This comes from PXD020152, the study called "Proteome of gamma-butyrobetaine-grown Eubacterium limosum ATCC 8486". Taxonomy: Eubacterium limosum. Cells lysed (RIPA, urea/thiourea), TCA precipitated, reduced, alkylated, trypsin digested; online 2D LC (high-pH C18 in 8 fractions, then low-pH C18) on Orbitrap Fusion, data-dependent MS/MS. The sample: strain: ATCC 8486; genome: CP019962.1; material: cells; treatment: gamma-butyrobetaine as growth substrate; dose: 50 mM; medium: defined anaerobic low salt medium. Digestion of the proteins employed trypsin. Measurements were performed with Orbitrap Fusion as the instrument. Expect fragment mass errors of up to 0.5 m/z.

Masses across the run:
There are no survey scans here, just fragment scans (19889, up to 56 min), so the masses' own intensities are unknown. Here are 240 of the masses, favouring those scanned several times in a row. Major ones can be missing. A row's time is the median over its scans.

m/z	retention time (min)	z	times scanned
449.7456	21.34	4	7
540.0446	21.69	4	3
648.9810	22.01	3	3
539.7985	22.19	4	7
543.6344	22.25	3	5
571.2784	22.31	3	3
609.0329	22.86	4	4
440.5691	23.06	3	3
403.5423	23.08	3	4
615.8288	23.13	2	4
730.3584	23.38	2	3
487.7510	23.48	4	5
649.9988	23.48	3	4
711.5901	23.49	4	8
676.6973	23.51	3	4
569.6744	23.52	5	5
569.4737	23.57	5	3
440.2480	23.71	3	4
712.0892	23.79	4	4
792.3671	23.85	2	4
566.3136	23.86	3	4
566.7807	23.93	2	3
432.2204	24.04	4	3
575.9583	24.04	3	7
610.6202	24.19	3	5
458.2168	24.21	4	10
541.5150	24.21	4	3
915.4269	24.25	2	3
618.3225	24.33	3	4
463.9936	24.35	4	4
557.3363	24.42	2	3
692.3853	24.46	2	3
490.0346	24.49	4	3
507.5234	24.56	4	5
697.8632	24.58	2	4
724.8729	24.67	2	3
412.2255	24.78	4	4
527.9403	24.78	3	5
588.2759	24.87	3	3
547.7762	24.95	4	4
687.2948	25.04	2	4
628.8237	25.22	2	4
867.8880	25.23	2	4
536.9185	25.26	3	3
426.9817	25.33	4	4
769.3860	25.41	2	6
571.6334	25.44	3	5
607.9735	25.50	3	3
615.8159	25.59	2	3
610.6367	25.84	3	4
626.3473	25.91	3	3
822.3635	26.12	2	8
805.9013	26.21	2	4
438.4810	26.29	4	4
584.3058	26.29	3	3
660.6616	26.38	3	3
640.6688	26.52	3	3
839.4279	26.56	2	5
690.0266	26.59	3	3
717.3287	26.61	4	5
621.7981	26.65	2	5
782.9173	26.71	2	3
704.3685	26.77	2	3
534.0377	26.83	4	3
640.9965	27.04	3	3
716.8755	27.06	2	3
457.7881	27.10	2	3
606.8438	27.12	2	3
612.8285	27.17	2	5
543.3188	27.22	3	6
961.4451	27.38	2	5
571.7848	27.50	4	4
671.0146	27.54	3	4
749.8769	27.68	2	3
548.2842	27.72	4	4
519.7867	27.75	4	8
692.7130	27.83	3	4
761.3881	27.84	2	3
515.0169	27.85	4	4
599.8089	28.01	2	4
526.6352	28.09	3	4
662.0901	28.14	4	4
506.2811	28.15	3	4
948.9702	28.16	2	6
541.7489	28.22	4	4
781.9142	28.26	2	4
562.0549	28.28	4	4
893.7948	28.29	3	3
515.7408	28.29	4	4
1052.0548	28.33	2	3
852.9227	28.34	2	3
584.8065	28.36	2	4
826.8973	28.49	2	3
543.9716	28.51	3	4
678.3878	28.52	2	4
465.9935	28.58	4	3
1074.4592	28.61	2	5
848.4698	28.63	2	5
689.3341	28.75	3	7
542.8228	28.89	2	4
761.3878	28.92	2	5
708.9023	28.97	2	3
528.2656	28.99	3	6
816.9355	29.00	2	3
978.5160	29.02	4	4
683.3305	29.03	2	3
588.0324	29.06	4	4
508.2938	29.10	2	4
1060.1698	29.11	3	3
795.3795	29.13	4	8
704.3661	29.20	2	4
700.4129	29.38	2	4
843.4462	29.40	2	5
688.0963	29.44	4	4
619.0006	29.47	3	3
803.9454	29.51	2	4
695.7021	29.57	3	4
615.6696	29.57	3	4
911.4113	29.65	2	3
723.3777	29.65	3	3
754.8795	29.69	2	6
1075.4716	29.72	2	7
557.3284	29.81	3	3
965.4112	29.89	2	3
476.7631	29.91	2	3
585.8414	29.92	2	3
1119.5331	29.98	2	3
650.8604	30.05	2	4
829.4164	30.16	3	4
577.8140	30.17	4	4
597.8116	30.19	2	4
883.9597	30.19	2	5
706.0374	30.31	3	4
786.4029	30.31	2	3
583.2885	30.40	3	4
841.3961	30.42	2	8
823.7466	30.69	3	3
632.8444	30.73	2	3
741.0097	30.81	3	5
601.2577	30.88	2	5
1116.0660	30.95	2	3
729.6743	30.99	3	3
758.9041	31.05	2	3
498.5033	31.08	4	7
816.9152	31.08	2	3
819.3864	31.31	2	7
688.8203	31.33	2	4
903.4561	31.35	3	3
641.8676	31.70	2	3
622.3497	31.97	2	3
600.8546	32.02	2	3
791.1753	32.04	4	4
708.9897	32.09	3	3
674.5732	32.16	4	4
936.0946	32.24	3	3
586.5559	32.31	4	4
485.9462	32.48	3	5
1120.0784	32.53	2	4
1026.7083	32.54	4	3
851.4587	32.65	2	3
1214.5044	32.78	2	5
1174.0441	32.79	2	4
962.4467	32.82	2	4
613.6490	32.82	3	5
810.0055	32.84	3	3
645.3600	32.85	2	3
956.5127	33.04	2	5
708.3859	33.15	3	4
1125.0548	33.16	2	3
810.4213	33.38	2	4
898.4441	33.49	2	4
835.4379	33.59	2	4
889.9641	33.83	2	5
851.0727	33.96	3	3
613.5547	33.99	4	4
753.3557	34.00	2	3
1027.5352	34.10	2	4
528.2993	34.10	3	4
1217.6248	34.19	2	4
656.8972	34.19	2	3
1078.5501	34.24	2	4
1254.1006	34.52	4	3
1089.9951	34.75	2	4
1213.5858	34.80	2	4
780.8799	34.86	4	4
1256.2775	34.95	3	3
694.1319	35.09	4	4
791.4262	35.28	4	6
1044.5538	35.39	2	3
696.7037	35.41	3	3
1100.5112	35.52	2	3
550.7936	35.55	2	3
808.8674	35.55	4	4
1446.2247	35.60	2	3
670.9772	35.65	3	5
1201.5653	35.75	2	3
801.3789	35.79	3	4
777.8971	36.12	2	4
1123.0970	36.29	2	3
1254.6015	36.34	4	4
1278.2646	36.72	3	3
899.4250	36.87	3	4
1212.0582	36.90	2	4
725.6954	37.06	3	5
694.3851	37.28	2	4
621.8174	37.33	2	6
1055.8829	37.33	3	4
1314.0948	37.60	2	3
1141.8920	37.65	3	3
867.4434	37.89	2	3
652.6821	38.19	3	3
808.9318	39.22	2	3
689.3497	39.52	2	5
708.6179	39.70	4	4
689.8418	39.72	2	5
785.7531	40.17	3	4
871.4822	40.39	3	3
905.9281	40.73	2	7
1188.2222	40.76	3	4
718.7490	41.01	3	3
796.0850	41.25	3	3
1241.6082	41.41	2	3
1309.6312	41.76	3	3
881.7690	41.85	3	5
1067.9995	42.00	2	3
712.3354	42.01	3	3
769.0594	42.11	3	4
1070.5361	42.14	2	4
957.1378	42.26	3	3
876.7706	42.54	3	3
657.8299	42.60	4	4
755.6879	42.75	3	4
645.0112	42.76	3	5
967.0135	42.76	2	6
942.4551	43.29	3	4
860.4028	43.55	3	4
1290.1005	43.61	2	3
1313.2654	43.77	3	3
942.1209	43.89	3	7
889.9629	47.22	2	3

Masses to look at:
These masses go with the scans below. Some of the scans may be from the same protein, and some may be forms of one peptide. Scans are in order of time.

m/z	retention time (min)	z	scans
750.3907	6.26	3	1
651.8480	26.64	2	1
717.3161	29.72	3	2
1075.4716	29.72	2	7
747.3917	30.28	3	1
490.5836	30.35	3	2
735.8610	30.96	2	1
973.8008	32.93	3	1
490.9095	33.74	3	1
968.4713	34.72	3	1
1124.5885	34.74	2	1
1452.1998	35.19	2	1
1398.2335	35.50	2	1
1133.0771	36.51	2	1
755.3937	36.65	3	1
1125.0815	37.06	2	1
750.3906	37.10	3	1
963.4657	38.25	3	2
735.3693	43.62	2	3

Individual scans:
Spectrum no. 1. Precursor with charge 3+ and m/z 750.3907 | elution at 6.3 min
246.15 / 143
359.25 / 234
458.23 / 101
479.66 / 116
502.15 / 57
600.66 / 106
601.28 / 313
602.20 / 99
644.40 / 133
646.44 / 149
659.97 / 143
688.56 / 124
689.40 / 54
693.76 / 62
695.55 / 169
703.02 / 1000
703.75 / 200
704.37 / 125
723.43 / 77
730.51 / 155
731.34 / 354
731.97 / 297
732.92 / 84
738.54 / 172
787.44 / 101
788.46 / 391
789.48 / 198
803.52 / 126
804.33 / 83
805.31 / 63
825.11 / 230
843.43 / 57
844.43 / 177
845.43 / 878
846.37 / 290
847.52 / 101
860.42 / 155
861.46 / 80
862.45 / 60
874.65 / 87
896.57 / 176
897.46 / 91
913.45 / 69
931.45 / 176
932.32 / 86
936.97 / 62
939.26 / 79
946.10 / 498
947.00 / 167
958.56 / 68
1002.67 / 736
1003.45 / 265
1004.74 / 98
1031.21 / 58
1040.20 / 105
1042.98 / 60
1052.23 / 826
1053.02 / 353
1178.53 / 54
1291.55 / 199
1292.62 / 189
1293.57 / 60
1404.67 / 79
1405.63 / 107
Fragment annotation: {"b_14(2+)": 703.02, "y_9": 845.43, "b_22(2+)": 1052.23, "b_21(2+)": 1002.67, "b_20(2+)": 946.10, "y_8": 788.46, "y_7 or b_15(2+)": 731.34, "b_6": 601.28, "y_9 isotope": 846.37, "y_3": 359.25, "y_17(2+)": 825.11, "b_13": 1291.55, "y_8 isotope": 789.48, "b_13 isotope": 1292.62, "b_10": 931.45, "b_19(2+)": 896.57, "y_14(2+)": 695.55, "b_9": 860.42, "b_13(2+)": 646.44, "y_13(2+)": 659.97, "y_2": 246.15, "y_6": 644.40, "b_17(2+)": 803.52, "y_21(2+)": 1040.20, "y_4": 458.23, "b_6 isotope": 602.20, "y_20(2+)": 1004.74, "y_18(2+)": 874.65, "b_10 isotope": 932.32, "b_9 isotope": 861.46, "y_19(2+)": 939.26, "b_14": 1404.67, "b_10-18": 913.45, "y_10": 958.56, "b_20-18(2+)": 936.97, "b_14-18(2+)": 693.76, "b_22-18(2+)": 1042.98, "y_21-18(2+)": 1031.21, "b_5": 502.15, "b_12": 1178.53}
Assignment: GIAMEVSTAASC(+57.02)LIGGSN(+0.98)AVIVK
Est. probability: 95%
Source protein: Acetyl-CoA decarbonylase/synthase complex subunit delta (acsD, A0AAC9QTQ6)

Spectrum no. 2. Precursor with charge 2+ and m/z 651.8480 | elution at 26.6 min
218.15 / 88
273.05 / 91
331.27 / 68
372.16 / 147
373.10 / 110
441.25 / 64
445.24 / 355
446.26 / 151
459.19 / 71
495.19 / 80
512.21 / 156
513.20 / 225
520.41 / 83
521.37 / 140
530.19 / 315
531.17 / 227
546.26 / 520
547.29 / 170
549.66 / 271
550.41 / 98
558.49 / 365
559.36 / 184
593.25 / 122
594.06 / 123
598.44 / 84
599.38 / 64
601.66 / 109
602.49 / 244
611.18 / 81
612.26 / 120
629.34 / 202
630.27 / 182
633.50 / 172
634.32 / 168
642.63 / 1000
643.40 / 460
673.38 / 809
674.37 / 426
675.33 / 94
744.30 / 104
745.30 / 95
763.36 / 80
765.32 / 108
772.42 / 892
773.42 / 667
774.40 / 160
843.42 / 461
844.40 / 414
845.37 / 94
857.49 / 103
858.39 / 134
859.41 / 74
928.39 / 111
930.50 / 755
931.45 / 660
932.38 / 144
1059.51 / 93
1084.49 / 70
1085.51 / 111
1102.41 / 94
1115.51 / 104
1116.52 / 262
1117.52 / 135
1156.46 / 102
Fragment annotation: {"p-18(2+)": 642.63, "y_7": 773.42, "y_9": 931.45, "y_6": 674.37, "y_8": 844.40, "b_6": 530.19, "y_11": 1116.52, "y_12(2+)": 602.49, "b_6-17": 513.20, "b_7": 629.34, "y_5": 559.36, "y_7 isotope": 774.40, "b_6-18": 512.21, "y_4": 446.26, "b_4": 372.16, "y_9 isotope": 932.38, "y_11 isotope": 1117.52, "b_7-17": 612.26, "b_11": 1085.51, "b_8": 744.30, "b_9": 857.49, "b_12": 1156.46, "y_8 isotope": 845.37, "y_6 isotope": 675.33, "y_10": 1059.51, "y_2": 218.15, "b_7-18": 611.18, "b_5": 459.19, "y_3": 331.27, "b_5-18": 441.25}
Assignment: VSGQSAVDIN(+0.98)LAK
Est. probability: 95%
Source protein: Acetyl-CoA decarbonylase/synthase complex subunit delta (acsD, A0AAC9QTQ6)

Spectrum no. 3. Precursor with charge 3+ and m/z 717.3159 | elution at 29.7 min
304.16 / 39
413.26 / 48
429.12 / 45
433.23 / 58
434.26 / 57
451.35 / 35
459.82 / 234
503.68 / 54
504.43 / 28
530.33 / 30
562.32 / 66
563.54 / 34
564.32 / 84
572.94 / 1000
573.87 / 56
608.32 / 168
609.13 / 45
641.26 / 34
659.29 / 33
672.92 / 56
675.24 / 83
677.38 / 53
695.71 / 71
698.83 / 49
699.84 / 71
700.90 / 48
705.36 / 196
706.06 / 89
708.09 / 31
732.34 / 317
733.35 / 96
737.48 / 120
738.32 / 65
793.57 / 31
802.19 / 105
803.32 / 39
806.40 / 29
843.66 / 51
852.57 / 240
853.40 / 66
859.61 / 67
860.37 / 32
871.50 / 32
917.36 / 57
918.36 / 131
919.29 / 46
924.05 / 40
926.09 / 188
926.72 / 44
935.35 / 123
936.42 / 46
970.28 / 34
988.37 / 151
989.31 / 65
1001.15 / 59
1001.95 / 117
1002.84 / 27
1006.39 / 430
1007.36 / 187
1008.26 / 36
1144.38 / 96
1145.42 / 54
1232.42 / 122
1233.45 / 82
Fragment annotation: {"y_9(2+)": 572.94, "b_9": 1006.39, "y_6": 732.34, "y_14(2+)": 852.57, "y_7(2+)": 459.82, "y_15(2+)": 926.09, "b_9 isotope": 1007.36, "y_10(2+)": 608.32, "b_17(2+) or b_9-18": 988.37, "y_7": 918.36, "b_8": 935.35, "b_11": 1232.42, "y_12(2+)": 737.48, "y_17-18(2+)": 1001.95, "y_13(2+)": 802.19, "y_9": 1144.38, "y_6 isotope": 733.35, "y_5": 675.24, "b_11 isotope": 1233.45, "y_3": 433.23, "y_11(2+)": 672.92, "y_9 isotope": 1145.42, "b_9(2+)": 503.68, "b_6": 677.38, "y_7 isotope": 919.29, "b_8 isotope": 936.42, "b_16(2+)": 924.05, "y_2": 304.16, "b_6-18": 659.29, "b_7": 806.40}
Assignment: EAVFTEEEAPEWGNQEER
Est. probability: 99%
Source protein: Acetyl-CoA decarbonylase/synthase complex subunit delta (acsD, A0AAC9QTQ6)

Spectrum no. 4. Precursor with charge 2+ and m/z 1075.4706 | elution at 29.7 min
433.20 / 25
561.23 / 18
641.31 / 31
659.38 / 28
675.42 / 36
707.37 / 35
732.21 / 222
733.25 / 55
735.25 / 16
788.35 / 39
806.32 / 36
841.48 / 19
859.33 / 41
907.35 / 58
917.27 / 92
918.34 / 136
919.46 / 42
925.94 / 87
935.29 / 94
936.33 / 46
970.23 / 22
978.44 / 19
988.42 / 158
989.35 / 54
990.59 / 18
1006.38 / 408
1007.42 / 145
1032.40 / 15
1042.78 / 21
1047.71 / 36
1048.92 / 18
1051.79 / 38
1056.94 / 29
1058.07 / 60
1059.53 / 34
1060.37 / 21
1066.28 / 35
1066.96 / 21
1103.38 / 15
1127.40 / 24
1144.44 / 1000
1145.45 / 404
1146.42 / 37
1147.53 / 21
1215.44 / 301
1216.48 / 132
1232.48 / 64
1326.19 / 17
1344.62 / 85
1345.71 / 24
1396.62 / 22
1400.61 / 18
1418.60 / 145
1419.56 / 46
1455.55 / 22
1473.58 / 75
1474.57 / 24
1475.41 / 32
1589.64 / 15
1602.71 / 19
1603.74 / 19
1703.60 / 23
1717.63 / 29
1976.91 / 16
Same neutral mass as scan 3, at another charge and at about the same time. The peaks in common include scan 3's b_9, b_11, y_3, y_5, y_6, y_7, y_9 and y_15(2+).
Fragment annotation: {"y_9": 1144.44, "b_9": 1006.38, "y_9 isotope": 1145.45, "y_10": 1215.44, "y_6": 732.21, "b_9-18": 988.42, "b_9 isotope": 1007.42, "b_12": 1418.60, "y_7": 918.34, "y_10 isotope": 1216.48, "b_8": 935.29, "b_8-18": 917.27, "y_15(2+)": 925.94, "y_11": 1344.62, "y_12": 1473.58, "b_11": 1232.48, "a_8": 907.35, "y_6 isotope": 733.25, "b_9-18 isotope": 989.35, "b_8 isotope": 936.33, "b_12 isotope": 1419.56, "y_7 isotope": 919.46, "b_7-18": 788.35, "b_7": 806.32, "y_5": 675.42, "b_15": 1717.63, "b_6-18": 659.38, "y_3": 433.20, "y_11 isotope": 1345.71, "y_9-17": 1127.40, "y_12 isotope": 1474.57, "y_14": 1703.60, "y_12-18": 1455.55, "y_4": 561.23, "b_12-18": 1400.61, "b_14": 1589.64, "b_10": 1103.38}
Assignment: EAVFTEEEAPEWGNQEER
Est. probability: 99%
Source protein: Acetyl-CoA decarbonylase/synthase complex subunit delta (acsD, A0AAC9QTQ6)

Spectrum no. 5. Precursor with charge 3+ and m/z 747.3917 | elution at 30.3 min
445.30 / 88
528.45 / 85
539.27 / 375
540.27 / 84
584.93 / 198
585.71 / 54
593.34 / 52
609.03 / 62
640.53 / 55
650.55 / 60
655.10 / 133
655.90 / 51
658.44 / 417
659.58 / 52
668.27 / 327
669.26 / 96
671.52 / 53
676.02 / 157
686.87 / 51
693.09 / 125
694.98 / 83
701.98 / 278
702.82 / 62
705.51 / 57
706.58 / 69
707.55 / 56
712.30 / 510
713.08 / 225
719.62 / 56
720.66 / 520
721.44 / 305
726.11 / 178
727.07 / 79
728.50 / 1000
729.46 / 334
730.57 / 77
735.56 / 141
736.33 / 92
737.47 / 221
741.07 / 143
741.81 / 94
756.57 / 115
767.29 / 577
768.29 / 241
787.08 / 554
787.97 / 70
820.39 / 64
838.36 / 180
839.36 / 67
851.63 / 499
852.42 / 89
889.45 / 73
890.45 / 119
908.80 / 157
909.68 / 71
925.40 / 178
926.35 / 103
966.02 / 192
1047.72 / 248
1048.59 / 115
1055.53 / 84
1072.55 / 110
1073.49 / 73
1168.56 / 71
Fragment annotation: {"b_15-18(2+)": 728.50, "y_6": 767.29, "b_16(2+)": 787.08, "b_17(2+)": 851.63, "b_13(2+)": 658.44, "y_4": 539.27, "y_5": 668.27, "b_14(2+)": 701.98, "b_20(2+)": 1047.72, "y_6 isotope": 768.29, "b_15(2+)": 737.47, "b_12(2+)": 584.93, "b_19(2+)": 966.02, "y_7": 838.36, "y_8": 925.40, "y_13(2+)": 735.56, "b_14-18(2+)": 693.09, "y_9": 1072.55, "y_8 isotope": 926.35, "y_5 isotope": 669.26, "b_11(2+)": 528.45, "b_11": 1055.53, "y_4 isotope": 540.27, "y_9 isotope": 1073.49, "y_7 isotope": 839.36, "y_7-18": 820.39, "y_10(2+)": 593.34}
Assignment: VSQALSGKNAVLFSAVEDNYK
Est. probability: 99%
Source protein: Acetyl-CoA decarbonylase/synthase complex subunit delta (acsD, A0AAC9QTQ6)

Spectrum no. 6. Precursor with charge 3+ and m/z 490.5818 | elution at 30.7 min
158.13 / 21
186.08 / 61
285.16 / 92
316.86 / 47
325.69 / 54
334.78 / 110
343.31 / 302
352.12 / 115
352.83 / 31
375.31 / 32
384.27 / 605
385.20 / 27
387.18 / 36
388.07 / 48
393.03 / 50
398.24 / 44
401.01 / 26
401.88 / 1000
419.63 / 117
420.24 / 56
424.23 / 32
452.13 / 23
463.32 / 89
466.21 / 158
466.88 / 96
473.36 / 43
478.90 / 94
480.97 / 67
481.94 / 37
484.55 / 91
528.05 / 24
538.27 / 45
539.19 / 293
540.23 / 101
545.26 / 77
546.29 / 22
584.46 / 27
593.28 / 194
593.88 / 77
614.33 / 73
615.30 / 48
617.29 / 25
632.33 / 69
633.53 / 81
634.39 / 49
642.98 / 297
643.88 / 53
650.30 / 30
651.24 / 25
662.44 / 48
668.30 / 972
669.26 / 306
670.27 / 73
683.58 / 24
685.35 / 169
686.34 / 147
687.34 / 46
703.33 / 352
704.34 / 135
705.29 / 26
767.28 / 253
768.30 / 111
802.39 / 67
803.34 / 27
Compared with scan 5, the neutral mass is about 770.43 Da lighter. Recurring here: scan 5's y_4, y_5, y_6 and y_10(2+). Shifted by that mass, divided by the ion's charge: that scan's b_11 to 285.16 (b_3 here), b_15(2+) to 352.12 (b_7(2+) here), b_16(2+) to 401.88 (b_8(2+) here), b_17(2+) to 466.21 (b_9(2+) here).
Fragment annotation: {"b_8(2+)": 401.88, "y_5": 668.30, "y_6(2+)": 384.27, "b_7": 703.33, "y_5 isotope": 669.26, "b_7-18(2+)": 343.31, "y_11(2+)": 642.98, "y_4": 539.19, "y_6": 767.28, "y_10(2+)": 593.28, "b_7-18": 685.35, "b_9(2+)": 466.21, "b_7 isotope": 704.34, "y_7(2+)": 419.63, "b_7(2+)": 352.12, "y_6 isotope": 768.30, "y_5(2+)": 334.78, "y_4 isotope": 540.23, "b_3": 285.16, "p-18(3+)": 484.55, "y_8(2+)": 463.32, "b_5": 545.26, "b_6-18": 614.33, "b_6": 632.33, "b_8": 802.39, "b_2": 186.08, "b_4": 398.24, "y_3": 424.23, "b_8 isotope": 803.34, "b_5 isotope": 546.29, "a_2": 158.13}
Assignment: NAVLFSAVEDNYK
Est. probability: 99%
Source protein: Acetyl-CoA decarbonylase/synthase complex subunit delta (acsD, A0AAC9QTQ6)

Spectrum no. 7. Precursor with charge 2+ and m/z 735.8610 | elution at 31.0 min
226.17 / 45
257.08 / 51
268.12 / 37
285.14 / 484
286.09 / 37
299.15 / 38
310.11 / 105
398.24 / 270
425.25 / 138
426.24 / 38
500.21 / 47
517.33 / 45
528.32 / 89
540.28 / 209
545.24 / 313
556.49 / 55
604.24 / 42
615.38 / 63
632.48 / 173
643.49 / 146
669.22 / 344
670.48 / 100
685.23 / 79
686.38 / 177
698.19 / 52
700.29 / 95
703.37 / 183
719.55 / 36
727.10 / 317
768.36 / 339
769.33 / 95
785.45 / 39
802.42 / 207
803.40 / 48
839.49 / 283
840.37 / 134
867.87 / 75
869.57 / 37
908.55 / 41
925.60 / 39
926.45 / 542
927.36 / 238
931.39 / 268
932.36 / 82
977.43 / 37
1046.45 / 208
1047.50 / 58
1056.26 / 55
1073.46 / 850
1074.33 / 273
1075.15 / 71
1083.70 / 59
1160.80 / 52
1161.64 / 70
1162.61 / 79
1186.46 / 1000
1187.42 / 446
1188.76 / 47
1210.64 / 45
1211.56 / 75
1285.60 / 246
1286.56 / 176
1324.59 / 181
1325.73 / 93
Compared with scan 6, this peptide measures about 0.98 Da heavier. Recurring here: scan 6's b_3, b_4, b_5, b_6, b_7 and b_8.
Fragment annotation: {"y_10": 1186.46, "y_9": 1073.46, "y_8": 926.45, "b_3": 285.14, "y_10 isotope": 1187.42, "y_5": 669.22, "y_6": 768.36, "p-18(2+)": 727.10, "b_5": 545.24, "y_7": 839.49, "y_9 isotope": 1074.33, "b_4": 398.24, "b_9": 931.39, "y_11": 1285.60, "y_8 isotope": 927.36, "y_4": 540.28, "b_10": 1046.45, "b_8": 802.42, "b_7": 703.37, "b_12": 1324.59, "b_7-17": 686.38, "y_11 isotope": 1286.56, "b_6": 632.48, "y_11(2+)": 643.49, "y_3": 425.25, "y_7 isotope": 840.37, "y_2": 310.11, "y_6 isotope": 769.33, "b_12 isotope": 1325.73, "b_5-17 or y_9-18(2+)": 528.32, "b_9 isotope": 932.36, "b_11": 1161.64, "b_6-17": 615.38, "b_10 isotope": 1047.50, "a_3": 257.08, "b_8 isotope": 803.40, "a_5": 517.33, "a_6": 604.24, "b_8-17": 785.45, "y_3 isotope": 426.24, "b_3-17": 268.12}
Assignment: NAVLFSAVEDN(+0.98)YK
Est. probability: 98%
Source protein: Acetyl-CoA decarbonylase/synthase complex subunit delta (acsD, A0AAC9QTQ6)

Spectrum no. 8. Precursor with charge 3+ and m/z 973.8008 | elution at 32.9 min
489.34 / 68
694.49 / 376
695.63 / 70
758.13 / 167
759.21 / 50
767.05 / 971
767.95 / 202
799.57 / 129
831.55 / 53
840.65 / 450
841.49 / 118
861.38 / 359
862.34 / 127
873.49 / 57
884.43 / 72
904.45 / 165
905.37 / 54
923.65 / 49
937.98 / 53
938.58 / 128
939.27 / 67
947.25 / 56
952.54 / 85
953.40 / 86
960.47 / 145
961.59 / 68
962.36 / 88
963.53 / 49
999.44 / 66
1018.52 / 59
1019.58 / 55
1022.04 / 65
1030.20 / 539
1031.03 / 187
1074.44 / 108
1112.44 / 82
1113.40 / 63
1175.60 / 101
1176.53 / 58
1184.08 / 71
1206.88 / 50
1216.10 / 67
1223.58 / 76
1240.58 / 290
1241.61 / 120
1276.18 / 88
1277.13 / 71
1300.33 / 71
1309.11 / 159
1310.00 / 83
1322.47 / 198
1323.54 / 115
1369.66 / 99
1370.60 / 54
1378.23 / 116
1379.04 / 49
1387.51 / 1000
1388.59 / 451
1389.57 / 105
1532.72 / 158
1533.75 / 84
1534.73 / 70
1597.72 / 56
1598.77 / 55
Fragment annotation: {"b_26(2+) or b_13": 1387.51, "y_14(2+)": 767.05, "b_19(2+)": 1030.20, "y_15(2+)": 840.65, "b_13(2+)": 694.49, "y_8": 861.38, "b_12": 1240.58, "y_12": 1322.47, "y_16(2+)": 904.45, "b_24(2+)": 1309.11, "y_14": 1532.72, "y_9": 960.47, "b_15(2+)": 799.57, "y_8 isotope": 862.34, "b_12 isotope": 1241.61, "b_26-18(2+)": 1378.23, "y_12 isotope": 1323.54, "y_10": 1074.44, "y_11": 1175.60, "b_13-18": 1369.66, "y_23(2+)": 1276.18, "y_14 isotope": 1533.75, "b_11": 1112.44, "b_12-17": 1223.58, "b_9": 884.43, "y_4": 489.34, "y_9 isotope": 961.59, "b_23(2+)": 1216.10, "b_10": 999.44, "b_11 isotope": 1113.40, "y_18(2+)": 1018.52, "y_11 isotope": 1176.53, "b_15": 1597.72, "b_15 isotope": 1598.77, "y_15-18(2+)": 831.55, "b_17(2+)": 923.65}
Assignment: LAALGQNDTDLQM(+15.99)PIM(+15.99)TNVGDEAWGVK
Est. probability: 90%
Source protein: Acetyl-CoA decarbonylase/synthase complex subunit delta (acsD, A0AAC9QTQ6)

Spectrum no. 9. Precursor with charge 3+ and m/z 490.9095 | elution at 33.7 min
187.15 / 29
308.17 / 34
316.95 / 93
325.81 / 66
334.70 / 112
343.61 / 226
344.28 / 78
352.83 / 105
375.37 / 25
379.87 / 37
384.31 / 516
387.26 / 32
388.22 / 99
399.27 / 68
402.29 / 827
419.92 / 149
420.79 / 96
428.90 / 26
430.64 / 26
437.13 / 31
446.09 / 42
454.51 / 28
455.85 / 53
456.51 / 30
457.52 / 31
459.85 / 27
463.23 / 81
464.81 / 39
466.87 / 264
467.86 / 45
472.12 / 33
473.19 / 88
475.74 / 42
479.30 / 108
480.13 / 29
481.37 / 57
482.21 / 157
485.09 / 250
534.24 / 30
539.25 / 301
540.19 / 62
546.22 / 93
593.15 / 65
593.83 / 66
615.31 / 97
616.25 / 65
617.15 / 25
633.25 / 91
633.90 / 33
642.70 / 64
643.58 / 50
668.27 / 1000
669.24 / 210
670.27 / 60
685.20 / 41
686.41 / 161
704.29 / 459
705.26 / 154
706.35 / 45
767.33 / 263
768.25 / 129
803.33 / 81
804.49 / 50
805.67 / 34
Relative to scan 6, the neutral mass is about 0.98 Da heavier. Recurring here: scan 6's b_8(2+), y_4, y_5, y_5(2+), y_6, y_6(2+), y_7(2+) and y_8(2+).
Fragment annotation: {"y_5": 668.27, "b_8(2+)": 402.29, "y_6(2+)": 384.31, "b_7": 704.29, "y_4": 539.25, "b_9(2+)": 466.87, "y_6": 767.33, "p-18(3+)": 485.09, "b_7-18(2+)": 343.61, "y_5 isotope": 669.24, "b_7 isotope": 705.26, "y_7(2+)": 419.92, "y_6 isotope": 768.25, "y_5(2+)": 334.70, "b_7(2+)": 352.83, "b_6-18": 615.31, "b_5": 546.22, "b_6": 633.25, "b_8": 803.33, "y_8(2+)": 463.23, "b_4": 399.27, "y_4 isotope": 540.19, "b_8 isotope": 804.49, "b_2": 187.15}
Assignment: N(+0.98)AVLFSAVEDNYK
Est. probability: 98%
Source protein: Acetyl-CoA decarbonylase/synthase complex subunit delta (acsD, A0AAC9QTQ6)

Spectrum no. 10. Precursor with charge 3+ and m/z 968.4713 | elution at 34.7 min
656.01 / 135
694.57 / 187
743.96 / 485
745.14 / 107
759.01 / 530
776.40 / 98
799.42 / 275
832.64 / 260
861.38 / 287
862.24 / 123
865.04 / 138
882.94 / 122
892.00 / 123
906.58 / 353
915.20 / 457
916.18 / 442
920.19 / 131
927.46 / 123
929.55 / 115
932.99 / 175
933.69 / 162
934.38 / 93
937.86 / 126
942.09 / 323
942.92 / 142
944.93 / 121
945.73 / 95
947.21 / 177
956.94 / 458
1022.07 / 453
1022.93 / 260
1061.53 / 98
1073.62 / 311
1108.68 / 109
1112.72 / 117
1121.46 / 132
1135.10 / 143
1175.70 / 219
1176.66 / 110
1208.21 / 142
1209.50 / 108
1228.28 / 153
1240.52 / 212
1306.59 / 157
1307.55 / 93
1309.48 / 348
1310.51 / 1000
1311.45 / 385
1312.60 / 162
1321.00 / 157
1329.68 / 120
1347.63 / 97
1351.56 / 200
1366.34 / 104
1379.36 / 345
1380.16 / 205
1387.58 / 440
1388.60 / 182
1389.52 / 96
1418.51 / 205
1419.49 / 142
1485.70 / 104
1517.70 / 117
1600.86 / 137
Relative to scan 8, this peptide measures about 15.99 Da lighter. The peaks in common include scan 8's b_11, b_12, b_13(2+), b_15(2+) and y_8. Shifted by that mass, divided by the ion's charge: that scan's b_17(2+) to 915.20, b_19(2+) to 1022.07, b_23(2+) to 1208.21, y_12 to 1306.59, y_14(2+) to 759.01.
Fragment annotation: {"y_14(2+)": 759.01, "b_17(2+)": 915.20, "b_19(2+)": 1022.07, "b_13": 1387.58, "b_17-18(2+)": 906.58, "b_26(2+)": 1379.36, "y_8": 861.38, "b_15(2+)": 799.42, "y_15(2+)": 832.64, "y_21(2+) or y_11": 1175.70, "b_12": 1240.52, "b_13(2+)": 694.57, "b_13 isotope": 1388.60, "y_12": 1306.59, "b_23(2+)": 1208.21, "b_16(2+)": 865.04, "y_8 isotope": 862.24, "b_25(2+)": 1329.68, "b_11": 1112.72, "y_12 isotope": 1307.55}
Assignment: LAALGQNDTDLQM(+15.99)PIMTNVGDEAWGVK
Est. probability: 90%
Source protein: Acetyl-CoA decarbonylase/synthase complex subunit delta (acsD, A0AAC9QTQ6)

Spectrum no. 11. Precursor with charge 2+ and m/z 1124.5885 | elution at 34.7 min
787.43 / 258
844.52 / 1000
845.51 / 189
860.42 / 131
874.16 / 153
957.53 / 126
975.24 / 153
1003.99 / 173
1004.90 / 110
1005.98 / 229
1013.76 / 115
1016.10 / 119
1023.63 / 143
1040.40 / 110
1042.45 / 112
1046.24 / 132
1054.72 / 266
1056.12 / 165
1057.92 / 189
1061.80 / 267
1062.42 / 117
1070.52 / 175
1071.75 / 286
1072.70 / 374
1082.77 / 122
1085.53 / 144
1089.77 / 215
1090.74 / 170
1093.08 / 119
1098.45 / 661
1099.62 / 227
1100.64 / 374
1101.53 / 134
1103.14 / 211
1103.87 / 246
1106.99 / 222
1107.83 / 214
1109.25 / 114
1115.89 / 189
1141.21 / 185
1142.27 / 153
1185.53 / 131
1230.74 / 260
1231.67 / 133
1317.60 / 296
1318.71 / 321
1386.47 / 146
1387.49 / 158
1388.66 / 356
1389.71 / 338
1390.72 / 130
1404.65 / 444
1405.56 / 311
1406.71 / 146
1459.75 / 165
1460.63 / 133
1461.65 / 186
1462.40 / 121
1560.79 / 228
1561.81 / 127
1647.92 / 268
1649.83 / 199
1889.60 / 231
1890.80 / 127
Against scan 1, the neutral mass is about 0.99 Da lighter. The peaks in common include that scan's b_9, b_14 and y_18(2+).
Fragment annotation: {"y_9": 844.52, "b_14": 1404.65, "y_14": 1388.66, "y_14 isotope": 1389.71, "b_14 isotope": 1405.56, "y_13": 1317.60, "y_17": 1647.92, "y_12": 1230.74, "y_8": 787.43, "y_16": 1560.79, "y_9 isotope": 845.51, "p-18(2+)": 1115.89, "b_15": 1461.65, "y_11": 1070.52, "y_20(2+)": 1003.99, "y_15": 1459.75, "y_18(2+)": 874.16, "y_12 isotope": 1231.67, "y_15 isotope": 1460.63, "b_9": 860.42, "y_16 isotope": 1561.81, "y_10": 957.53}
Assignment: GIAMEVSTAASC(+57.02)LIGGSNAVIVK
Est. probability: 99%
Source protein: Acetyl-CoA decarbonylase/synthase complex subunit delta (acsD, A0AAC9QTQ6)

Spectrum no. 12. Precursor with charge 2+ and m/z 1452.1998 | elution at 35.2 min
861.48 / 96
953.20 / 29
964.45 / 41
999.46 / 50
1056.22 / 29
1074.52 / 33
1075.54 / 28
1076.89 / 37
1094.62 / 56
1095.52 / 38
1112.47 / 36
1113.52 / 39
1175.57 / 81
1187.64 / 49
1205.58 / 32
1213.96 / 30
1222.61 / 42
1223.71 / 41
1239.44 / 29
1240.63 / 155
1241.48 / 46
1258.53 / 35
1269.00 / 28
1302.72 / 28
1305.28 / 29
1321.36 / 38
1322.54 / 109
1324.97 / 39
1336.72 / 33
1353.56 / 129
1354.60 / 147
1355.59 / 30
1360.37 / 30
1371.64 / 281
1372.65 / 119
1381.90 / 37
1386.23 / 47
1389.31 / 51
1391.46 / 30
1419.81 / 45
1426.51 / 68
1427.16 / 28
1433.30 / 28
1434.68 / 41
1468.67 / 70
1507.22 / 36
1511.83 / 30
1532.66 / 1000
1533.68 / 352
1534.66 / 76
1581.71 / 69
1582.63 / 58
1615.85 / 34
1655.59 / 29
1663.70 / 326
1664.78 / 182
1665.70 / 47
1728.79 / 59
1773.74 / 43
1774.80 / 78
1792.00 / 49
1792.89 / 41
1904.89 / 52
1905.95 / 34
Same neutral mass as scan 10, in a different charge state and at about the same time. A modification may sit on another residue here, which would move the fragments between the two sites. Shared peaks include that scan's b_11, b_12 and y_8.
Fragment annotation: {"y_14": 1532.66, "y_14 isotope": 1533.68, "y_15": 1663.70, "b_13": 1371.64, "y_15 isotope": 1664.78, "b_12": 1240.63, "b_13-17": 1354.60, "b_13-18": 1353.56, "b_13 isotope": 1372.65, "y_12": 1322.54, "y_8": 861.48, "y_11": 1175.57, "y_16-17": 1774.80, "b_14": 1468.67, "b_15": 1581.71, "b_16": 1728.79, "b_15 isotope": 1582.63, "b_11-18": 1094.62, "y_17": 1904.89, "b_10": 999.46, "b_12 isotope": 1241.48, "y_16-18": 1773.74, "b_12-18": 1222.61, "b_11": 1112.47, "y_17 isotope": 1905.95, "y_10": 1074.52, "b_13-17 isotope": 1355.59, "y_10 isotope": 1075.54}
Assignment: LAALGQNDTDLQMPIM(+15.99)TNVGDEAWGVK
Est. probability: 90%
Source protein: Acetyl-CoA decarbonylase/synthase complex subunit delta (acsD, A0AAC9QTQ6)

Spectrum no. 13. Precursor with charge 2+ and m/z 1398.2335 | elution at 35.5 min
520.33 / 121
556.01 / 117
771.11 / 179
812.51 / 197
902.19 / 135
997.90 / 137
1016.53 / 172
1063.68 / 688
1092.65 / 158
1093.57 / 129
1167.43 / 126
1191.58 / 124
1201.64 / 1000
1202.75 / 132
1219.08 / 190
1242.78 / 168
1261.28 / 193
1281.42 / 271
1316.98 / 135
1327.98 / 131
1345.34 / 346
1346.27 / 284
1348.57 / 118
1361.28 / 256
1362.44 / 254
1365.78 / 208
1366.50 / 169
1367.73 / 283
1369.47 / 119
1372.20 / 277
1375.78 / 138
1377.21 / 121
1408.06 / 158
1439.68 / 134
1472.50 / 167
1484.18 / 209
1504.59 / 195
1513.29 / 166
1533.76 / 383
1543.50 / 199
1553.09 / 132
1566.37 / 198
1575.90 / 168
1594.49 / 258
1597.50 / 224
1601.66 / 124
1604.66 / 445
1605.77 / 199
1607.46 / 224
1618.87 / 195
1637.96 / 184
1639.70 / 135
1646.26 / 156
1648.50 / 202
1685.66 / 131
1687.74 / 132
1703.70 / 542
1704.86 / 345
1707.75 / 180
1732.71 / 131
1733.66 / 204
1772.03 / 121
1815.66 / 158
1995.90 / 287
Fragment annotation: {"y_11": 1201.64, "y_20(2+)": 1063.68, "y_16": 1703.70, "y_15": 1604.66, "y_14": 1533.76, "y_16 isotope": 1704.86, "y_19-17": 1995.90, "y_15 isotope": 1605.77, "b_24(2+)": 1219.08, "y_9": 1016.53, "b_11": 1092.65, "y_17(2+)": 902.19, "y_11 isotope": 1202.75, "y_16-18": 1685.66, "b_11 isotope": 1093.57, "b_12": 1191.58}
Assignment: AVEAAIDLPLVVAGC(+57.02)N(+0.98)NAEKDGDLLVK
Est. probability: 80%
Source protein: Acetyl-CoA decarbonylase/synthase complex subunit delta (acsD, A0AAC9QTQ6), if the peptide is right

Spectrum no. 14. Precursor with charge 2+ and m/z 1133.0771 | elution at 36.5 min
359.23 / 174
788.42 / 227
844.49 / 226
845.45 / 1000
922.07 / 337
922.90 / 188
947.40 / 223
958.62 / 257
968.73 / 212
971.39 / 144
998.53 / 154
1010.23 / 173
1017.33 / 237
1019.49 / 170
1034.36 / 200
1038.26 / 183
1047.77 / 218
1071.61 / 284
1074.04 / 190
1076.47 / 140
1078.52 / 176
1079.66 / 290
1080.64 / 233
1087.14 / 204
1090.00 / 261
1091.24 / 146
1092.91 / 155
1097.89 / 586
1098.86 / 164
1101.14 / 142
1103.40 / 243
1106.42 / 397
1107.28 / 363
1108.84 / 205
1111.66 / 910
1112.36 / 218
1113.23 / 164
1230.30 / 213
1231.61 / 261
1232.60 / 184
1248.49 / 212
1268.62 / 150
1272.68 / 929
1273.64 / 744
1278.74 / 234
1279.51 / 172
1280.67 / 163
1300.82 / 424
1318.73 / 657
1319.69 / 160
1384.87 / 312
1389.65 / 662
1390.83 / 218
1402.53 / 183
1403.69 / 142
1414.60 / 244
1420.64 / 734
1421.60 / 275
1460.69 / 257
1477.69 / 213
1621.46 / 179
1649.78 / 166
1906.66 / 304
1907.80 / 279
Relative to scan 1, the neutral mass is about 15.99 Da heavier. The peaks in common include scan 1's y_3, y_8, y_9 and y_10. Moved by the same mass: scan 1's b_10 to 947.40, b_14 to 1420.64.
Fragment annotation: {"y_9": 845.45, "b_14": 1420.64, "y_14": 1389.65, "y_13": 1318.73, "y_11": 1071.61, "b_14 isotope": 1421.60, "y_12": 1231.61, "y_15": 1460.69, "y_10": 958.62, "y_8": 788.42, "b_10": 947.40, "y_14 isotope": 1390.83, "b_15": 1477.69, "b_11": 1034.36, "y_12 isotope": 1232.60, "y_3": 359.23, "y_13 isotope": 1319.69}
Assignment: GIAM(+15.99)EVSTAASC(+57.02)LIGGSN(+0.98)AVIVK
Est. probability: 95%
Source protein: Acetyl-CoA decarbonylase/synthase complex subunit delta (acsD, A0AAC9QTQ6)

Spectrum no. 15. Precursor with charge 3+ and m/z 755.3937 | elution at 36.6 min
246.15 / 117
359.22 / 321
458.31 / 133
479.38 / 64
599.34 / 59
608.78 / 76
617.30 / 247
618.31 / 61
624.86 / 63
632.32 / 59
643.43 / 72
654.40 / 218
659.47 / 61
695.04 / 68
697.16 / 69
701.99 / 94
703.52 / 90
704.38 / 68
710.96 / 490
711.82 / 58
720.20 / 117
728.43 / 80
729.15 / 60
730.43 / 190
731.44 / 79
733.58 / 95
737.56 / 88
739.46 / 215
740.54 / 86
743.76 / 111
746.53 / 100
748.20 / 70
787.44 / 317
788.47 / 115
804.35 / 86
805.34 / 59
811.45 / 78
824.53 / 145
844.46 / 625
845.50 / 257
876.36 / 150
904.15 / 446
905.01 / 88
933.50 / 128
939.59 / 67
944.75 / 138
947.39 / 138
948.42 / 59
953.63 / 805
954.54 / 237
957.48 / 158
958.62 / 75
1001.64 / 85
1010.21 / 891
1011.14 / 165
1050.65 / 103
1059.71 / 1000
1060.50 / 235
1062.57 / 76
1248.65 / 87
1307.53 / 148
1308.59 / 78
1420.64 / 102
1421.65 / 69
Against scan 14, the neutral mass is about 0.98 Da lighter. The peaks in common include that scan's b_10, b_14 and y_3.
Fragment annotation: {"b_22(2+)": 1059.71, "b_21(2+)": 1010.21, "b_20(2+)": 953.63, "y_9": 844.46, "b_14(2+)": 710.96, "b_19(2+)": 904.15, "y_3": 359.22, "y_8": 787.44, "y_9 isotope": 845.50, "b_6": 617.30, "b_13(2+)": 654.40, "b_15(2+)": 739.46, "y_7": 730.43, "y_10": 957.48, "b_9": 876.36, "b_13": 1307.53, "y_17(2+)": 824.53, "b_10": 947.39, "y_4": 458.31, "y_2": 246.15, "y_8 isotope": 788.47, "b_22-18(2+)": 1050.65, "b_14": 1420.64, "b_14-18(2+)": 701.99, "y_7 isotope": 731.44, "b_17(2+)": 811.45, "b_13 isotope": 1308.59, "y_10 isotope": 958.62, "y_6": 643.43, "b_14 isotope": 1421.65, "y_14(2+)": 695.04, "y_10-18": 939.59, "y_10(2+)": 479.38, "y_13(2+)": 659.47, "b_6 isotope": 618.31, "b_6-18": 599.34, "b_10 isotope": 948.42}
Assignment: GIAM(+15.99)EVSTAASC(+57.02)LIGGSNAVIVK
Est. probability: 99%
Source protein: Acetyl-CoA decarbonylase/synthase complex subunit delta (acsD, A0AAC9QTQ6)

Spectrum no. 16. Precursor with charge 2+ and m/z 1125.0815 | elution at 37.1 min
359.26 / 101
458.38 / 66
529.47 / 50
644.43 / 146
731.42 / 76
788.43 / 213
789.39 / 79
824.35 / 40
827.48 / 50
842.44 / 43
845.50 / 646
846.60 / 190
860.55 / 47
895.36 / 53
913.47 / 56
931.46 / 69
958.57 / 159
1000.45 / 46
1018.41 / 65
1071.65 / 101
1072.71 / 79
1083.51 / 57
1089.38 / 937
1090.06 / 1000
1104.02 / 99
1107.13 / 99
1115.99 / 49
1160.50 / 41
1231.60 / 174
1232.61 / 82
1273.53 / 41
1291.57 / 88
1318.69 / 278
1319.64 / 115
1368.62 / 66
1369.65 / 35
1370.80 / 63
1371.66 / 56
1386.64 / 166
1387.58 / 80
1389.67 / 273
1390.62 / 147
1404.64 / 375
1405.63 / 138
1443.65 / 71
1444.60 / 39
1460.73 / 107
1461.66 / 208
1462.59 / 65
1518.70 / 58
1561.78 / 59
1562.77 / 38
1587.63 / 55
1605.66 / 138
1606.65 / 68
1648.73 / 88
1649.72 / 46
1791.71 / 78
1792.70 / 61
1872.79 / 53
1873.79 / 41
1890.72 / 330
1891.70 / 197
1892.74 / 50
The same neutral mass as scan 1, at another charge, but 31 min later. Shared peaks include scan 1's b_13, b_14, y_3, y_4, y_6, y_8, y_9 and y_10.
Fragment annotation: {"y_9": 845.50, "b_14": 1404.64, "b_20": 1890.72, "y_13": 1318.69, "y_14": 1389.67, "y_8": 788.43, "b_15": 1461.66, "b_20 isotope": 1891.70, "y_9 isotope": 846.60, "y_12": 1231.60, "b_14-18": 1386.64, "y_10": 958.57, "y_14 isotope": 1390.62, "y_6": 644.43, "b_14 isotope": 1405.63, "b_17": 1605.66, "y_13 isotope": 1319.64, "y_15": 1460.73, "y_11": 1071.65, "y_3": 359.26, "b_13": 1291.57, "y_17": 1648.73, "y_12 isotope": 1232.61, "b_14-18 isotope": 1387.58, "y_11 isotope": 1072.71, "b_8": 789.39, "b_19": 1791.71, "y_7": 731.42, "b_10": 931.46, "b_17 isotope": 1606.65, "y_4": 458.38, "b_11": 1018.41, "b_15 isotope": 1462.59, "b_19 isotope": 1792.70, "y_16": 1561.78, "b_16": 1518.70, "b_10-18": 913.47, "b_17-18": 1587.63, "b_20-18": 1872.79, "y_5": 529.47, "y_9-18": 827.48, "p-18(2+)": 1115.99, "b_9": 860.55, "b_11-18": 1000.45, "y_17 isotope": 1649.72, "b_9-18": 842.44, "b_13-18": 1273.53, "b_12-18": 1160.50, "y_16 isotope": 1562.77}
Assignment: GIAMEVSTAASC(+57.02)LIGGSN(+0.98)AVIVK
Est. probability: 98%
Source protein: Acetyl-CoA decarbonylase/synthase complex subunit delta (acsD, A0AAC9QTQ6)

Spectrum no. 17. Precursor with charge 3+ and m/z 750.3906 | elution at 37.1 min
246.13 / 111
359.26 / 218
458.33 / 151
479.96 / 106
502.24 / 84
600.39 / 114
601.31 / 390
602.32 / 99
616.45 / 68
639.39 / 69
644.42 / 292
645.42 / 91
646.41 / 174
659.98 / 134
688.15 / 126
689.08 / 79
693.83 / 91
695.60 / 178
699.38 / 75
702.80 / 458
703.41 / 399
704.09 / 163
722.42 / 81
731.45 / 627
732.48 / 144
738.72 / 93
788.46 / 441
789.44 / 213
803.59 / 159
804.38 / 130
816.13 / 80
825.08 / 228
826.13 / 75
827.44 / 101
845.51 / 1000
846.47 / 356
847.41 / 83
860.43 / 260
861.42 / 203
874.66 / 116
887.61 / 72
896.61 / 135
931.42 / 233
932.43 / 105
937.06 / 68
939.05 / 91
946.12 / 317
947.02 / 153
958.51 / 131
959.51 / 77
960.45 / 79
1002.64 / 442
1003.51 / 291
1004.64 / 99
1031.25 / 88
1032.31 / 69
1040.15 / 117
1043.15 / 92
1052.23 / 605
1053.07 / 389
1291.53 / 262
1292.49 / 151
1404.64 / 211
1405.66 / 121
The same precursor as scan 1, but 31 min later. Recurring here: that scan's y_9, y_10, y_13(2+), y_14(2+), y_17(2+), y_18(2+), y_19(2+) and y_21(2+).
Fragment annotation: {"y_9": 845.51, "y_7": 731.45, "b_22(2+)": 1052.23, "b_14(2+)": 702.80, "b_21(2+)": 1002.64, "y_8": 788.46, "b_6": 601.31, "y_9 isotope": 846.47, "b_20(2+)": 946.12, "y_6": 644.42, "b_13": 1291.53, "b_9": 860.43, "b_10": 931.42, "y_17(2+)": 825.08, "y_3": 359.26, "b_14": 1404.64, "y_14(2+)": 695.60, "b_13(2+)": 646.41, "b_17(2+)": 803.59, "b_13 isotope": 1292.49, "y_4": 458.33, "y_7 isotope": 732.48, "b_19(2+)": 896.61, "y_13(2+)": 659.98, "y_10": 958.51, "b_14 isotope": 1405.66, "y_21(2+)": 1040.15, "y_18(2+)": 874.66, "y_2": 246.13, "y_10(2+)": 479.96, "b_10 isotope": 932.43, "y_9-18": 827.44, "b_6 isotope": 602.32, "b_22-18(2+)": 1043.15, "y_19(2+)": 939.05, "b_14-18(2+)": 693.83, "y_6 isotope": 645.42, "y_21-18(2+)": 1031.25, "b_5": 502.24, "y_17-18(2+)": 816.13, "y_10 isotope": 959.51, "b_19-18(2+)": 887.61, "y_12(2+)": 616.45, "b_20-18(2+)": 937.06}
Assignment: GIAMEVSTAASC(+57.02)LIGGSN(+0.98)AVIVK
Est. probability: 95%
Source protein: Acetyl-CoA decarbonylase/synthase complex subunit delta (acsD, A0AAC9QTQ6)

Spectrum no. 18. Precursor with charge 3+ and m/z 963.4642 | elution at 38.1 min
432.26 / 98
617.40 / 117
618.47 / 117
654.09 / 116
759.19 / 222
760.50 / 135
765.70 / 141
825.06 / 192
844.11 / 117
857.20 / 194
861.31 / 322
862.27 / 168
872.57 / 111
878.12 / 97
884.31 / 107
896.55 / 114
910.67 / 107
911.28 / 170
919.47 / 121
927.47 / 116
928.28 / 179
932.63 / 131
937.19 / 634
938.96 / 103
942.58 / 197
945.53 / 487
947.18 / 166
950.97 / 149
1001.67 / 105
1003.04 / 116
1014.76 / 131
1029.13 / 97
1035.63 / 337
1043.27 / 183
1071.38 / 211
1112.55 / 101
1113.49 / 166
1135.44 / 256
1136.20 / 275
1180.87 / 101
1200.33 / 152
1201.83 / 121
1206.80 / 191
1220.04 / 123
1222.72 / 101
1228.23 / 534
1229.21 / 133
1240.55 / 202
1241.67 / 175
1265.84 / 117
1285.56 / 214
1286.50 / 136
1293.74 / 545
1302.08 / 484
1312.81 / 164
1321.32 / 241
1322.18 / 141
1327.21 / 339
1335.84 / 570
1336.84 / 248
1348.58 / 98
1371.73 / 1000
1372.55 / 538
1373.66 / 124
Compared with scan 12, this peptide measures about 15.01 Da lighter. Recurring here: scan 12's b_11, b_12 and y_8.
Fragment annotation: {"b_26(2+) or b_13": 1371.73, "b_24(2+)": 1293.74, "y_17(2+)": 945.53, "y_8": 861.31, "y_14(2+)": 759.19, "b_12": 1240.55, "b_16(2+)": 857.20, "y_15(2+)": 825.06, "b_20(2+)": 1043.27, "b_12 isotope": 1241.67, "y_8 isotope": 862.27, "b_19(2+)": 1014.76, "y_18(2+)": 1003.04, "b_9": 884.31, "b_11": 1112.55}
Assignment: LAALGQNDTDLQMPIMTN(+0.98)VGDEAWGVK
Est. probability: 75%
Other possibilities: LAALGQNDTDLQ(+0.98)MPIMTNVGDEAWGVK, 5%
Same sequence; the site is what is uncertain.
Source protein: Acetyl-CoA decarbonylase/synthase complex subunit delta (acsD, A0AAC9QTQ6)

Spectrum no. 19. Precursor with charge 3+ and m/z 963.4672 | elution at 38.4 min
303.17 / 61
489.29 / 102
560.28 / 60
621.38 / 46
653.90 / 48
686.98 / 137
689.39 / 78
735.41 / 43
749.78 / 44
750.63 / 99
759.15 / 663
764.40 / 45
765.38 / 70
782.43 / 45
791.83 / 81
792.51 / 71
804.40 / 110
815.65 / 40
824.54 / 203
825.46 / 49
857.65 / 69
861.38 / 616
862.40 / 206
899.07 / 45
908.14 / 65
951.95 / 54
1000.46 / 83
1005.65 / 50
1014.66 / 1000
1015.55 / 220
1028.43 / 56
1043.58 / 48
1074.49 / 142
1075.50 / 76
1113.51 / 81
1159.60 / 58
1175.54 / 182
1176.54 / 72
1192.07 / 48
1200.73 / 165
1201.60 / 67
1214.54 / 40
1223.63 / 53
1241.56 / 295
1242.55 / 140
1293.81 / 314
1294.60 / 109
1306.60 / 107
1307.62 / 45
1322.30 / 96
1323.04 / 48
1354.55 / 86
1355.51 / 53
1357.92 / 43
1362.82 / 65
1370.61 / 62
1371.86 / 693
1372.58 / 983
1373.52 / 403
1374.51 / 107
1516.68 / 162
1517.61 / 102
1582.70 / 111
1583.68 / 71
Against scan 12, this peptide measures about 15.01 Da lighter. Recurring here: that scan's y_8, y_10 and y_11.
Fragment annotation: {"b_19(2+)": 1014.66, "b_13": 1372.58, "b_26(2+)": 1371.86, "y_14(2+)": 759.15, "y_8": 861.38, "b_13 isotope": 1373.52, "b_24(2+)": 1293.81, "b_12": 1241.56, "y_8 isotope": 862.40, "y_15(2+)": 824.54, "y_11": 1175.54, "b_23(2+)": 1200.73, "y_14": 1516.68, "y_10": 1074.49, "b_12 isotope": 1242.55, "b_13(2+)": 686.98, "b_15": 1582.70, "y_7": 804.40, "y_12": 1306.60, "y_4": 489.29, "y_14 isotope": 1517.61, "b_25(2+)": 1322.30, "b_13-18": 1354.55, "b_10": 1000.46, "b_11": 1113.51, "b_15(2+)": 791.83, "y_6": 689.39, "y_10 isotope": 1075.50, "y_11 isotope": 1176.54, "b_15 isotope": 1583.68, "b_17(2+)": 908.14, "y_3": 303.17, "y_5": 560.28, "b_13-18 isotope": 1355.51, "b_19-18(2+)": 1005.65, "y_12(2+)": 653.90, "y_12 isotope": 1307.62, "b_17-18(2+)": 899.07, "b_14(2+)": 735.41}
Assignment: LAALGQN(+0.98)DTDLQMPIMTNVGDEAWGVK
Est. probability: 60%
Other possibilities: LAALGQ(+0.98)NDTDLQMPIMTNVGDEAWGVK, 20%
Same sequence; the site is what is uncertain.
Source protein: Acetyl-CoA decarbonylase/synthase complex subunit delta (acsD, A0AAC9QTQ6)

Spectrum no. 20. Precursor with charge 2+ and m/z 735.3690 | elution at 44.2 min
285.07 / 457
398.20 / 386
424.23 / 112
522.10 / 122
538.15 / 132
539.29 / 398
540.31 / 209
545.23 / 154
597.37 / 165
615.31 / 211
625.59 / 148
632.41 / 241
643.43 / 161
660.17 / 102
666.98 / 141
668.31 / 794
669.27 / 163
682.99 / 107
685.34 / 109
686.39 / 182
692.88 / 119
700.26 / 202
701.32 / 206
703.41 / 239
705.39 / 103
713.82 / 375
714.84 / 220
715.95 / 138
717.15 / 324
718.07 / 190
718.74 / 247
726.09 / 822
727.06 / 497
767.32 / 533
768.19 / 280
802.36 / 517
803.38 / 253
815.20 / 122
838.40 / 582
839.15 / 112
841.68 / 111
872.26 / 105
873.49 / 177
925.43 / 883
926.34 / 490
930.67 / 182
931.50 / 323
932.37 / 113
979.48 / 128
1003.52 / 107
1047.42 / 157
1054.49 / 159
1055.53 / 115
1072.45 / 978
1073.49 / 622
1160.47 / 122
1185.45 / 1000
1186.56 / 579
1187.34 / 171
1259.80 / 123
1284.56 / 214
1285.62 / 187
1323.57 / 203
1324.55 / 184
Same neutral mass as scan 6, at another charge, but 13 min later. The peaks in common include scan 6's b_5, b_6, b_7, b_8, y_3, y_4, y_5 and y_6.
Fragment annotation: {"y_10": 1185.45, "y_9": 1072.45, "y_8": 925.43, "p-18(2+)": 726.09, "y_5": 668.31, "y_9 isotope": 1073.49, "y_7": 838.40, "y_10 isotope": 1186.56, "y_6": 767.32, "b_8": 802.36, "y_8 isotope": 926.34, "b_3": 285.07, "y_4": 539.29, "b_4": 398.20, "b_9": 931.50, "y_6 isotope": 768.19, "b_8 isotope": 803.38, "b_6": 632.41, "b_7": 703.41, "y_11": 1284.56, "b_6-17": 615.31, "b_12": 1323.57, "y_11 isotope": 1285.62, "b_12 isotope": 1324.55, "b_7-17": 686.39, "y_5 isotope": 669.27, "y_9-18": 1054.49, "b_5": 545.23, "b_11": 1160.47, "y_9-18 isotope": 1055.53, "b_9 isotope": 932.37, "y_3": 424.23, "b_7-18": 685.34}
Assignment: NAVLFSAVEDNYK
Est. probability: 99%
Source protein: Acetyl-CoA decarbonylase/synthase complex subunit delta (acsD, A0AAC9QTQ6)

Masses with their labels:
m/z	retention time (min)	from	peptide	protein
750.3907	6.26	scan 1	GIAMEVSTAASC(+57.02)LIGGSN(+0.98)AVIVK	acsD
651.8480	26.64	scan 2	VSGQSAVDIN(+0.98)LAK	acsD
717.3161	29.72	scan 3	EAVFTEEEAPEWGNQEER	acsD
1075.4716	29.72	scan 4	EAVFTEEEAPEWGNQEER	acsD
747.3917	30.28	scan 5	VSQALSGKNAVLFSAVEDNYK	acsD
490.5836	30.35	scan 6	NAVLFSAVEDNYK	acsD
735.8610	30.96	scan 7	NAVLFSAVEDN(+0.98)YK	acsD
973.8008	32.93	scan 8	LAALGQNDTDLQM(+15.99)PIM(+15.99)TNVGDEAWGVK	acsD
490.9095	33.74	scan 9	N(+0.98)AVLFSAVEDNYK	acsD
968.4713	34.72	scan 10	LAALGQNDTDLQM(+15.99)PIMTNVGDEAWGVK	acsD
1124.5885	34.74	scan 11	GIAMEVSTAASC(+57.02)LIGGSNAVIVK	acsD
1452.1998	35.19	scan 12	LAALGQNDTDLQMPIM(+15.99)TNVGDEAWGVK	acsD
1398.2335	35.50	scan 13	AVEAAIDLPLVVAGC(+57.02)N(+0.98)NAEKDGDLLVK (uncertain)	acsD, if the peptide is right
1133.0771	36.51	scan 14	GIAM(+15.99)EVSTAASC(+57.02)LIGGSN(+0.98)AVIVK	acsD
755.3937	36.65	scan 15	GIAM(+15.99)EVSTAASC(+57.02)LIGGSNAVIVK	acsD
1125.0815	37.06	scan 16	GIAMEVSTAASC(+57.02)LIGGSN(+0.98)AVIVK	acsD
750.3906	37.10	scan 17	GIAMEVSTAASC(+57.02)LIGGSN(+0.98)AVIVK	acsD
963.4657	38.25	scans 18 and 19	LAALGQNDTDLQMPIMTN(+0.98)VGDEAWGVK (site uncertain)	acsD
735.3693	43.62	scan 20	NAVLFSAVEDNYK	acsD

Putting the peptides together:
- Scans 1, 2, 3, 4, 5, 6, 7, 8, 9, 10, 11, 12, 14, 15, 16, 17, 18, 19 and 20: 6 peptides of Acetyl-CoA decarbonylase/synthase complex subunit delta (acsD, A0AAC9QTQ6). These scans cover residues 141-161, 174-186 and 227-294 of its 311 residues. Scan 13 may belong here too.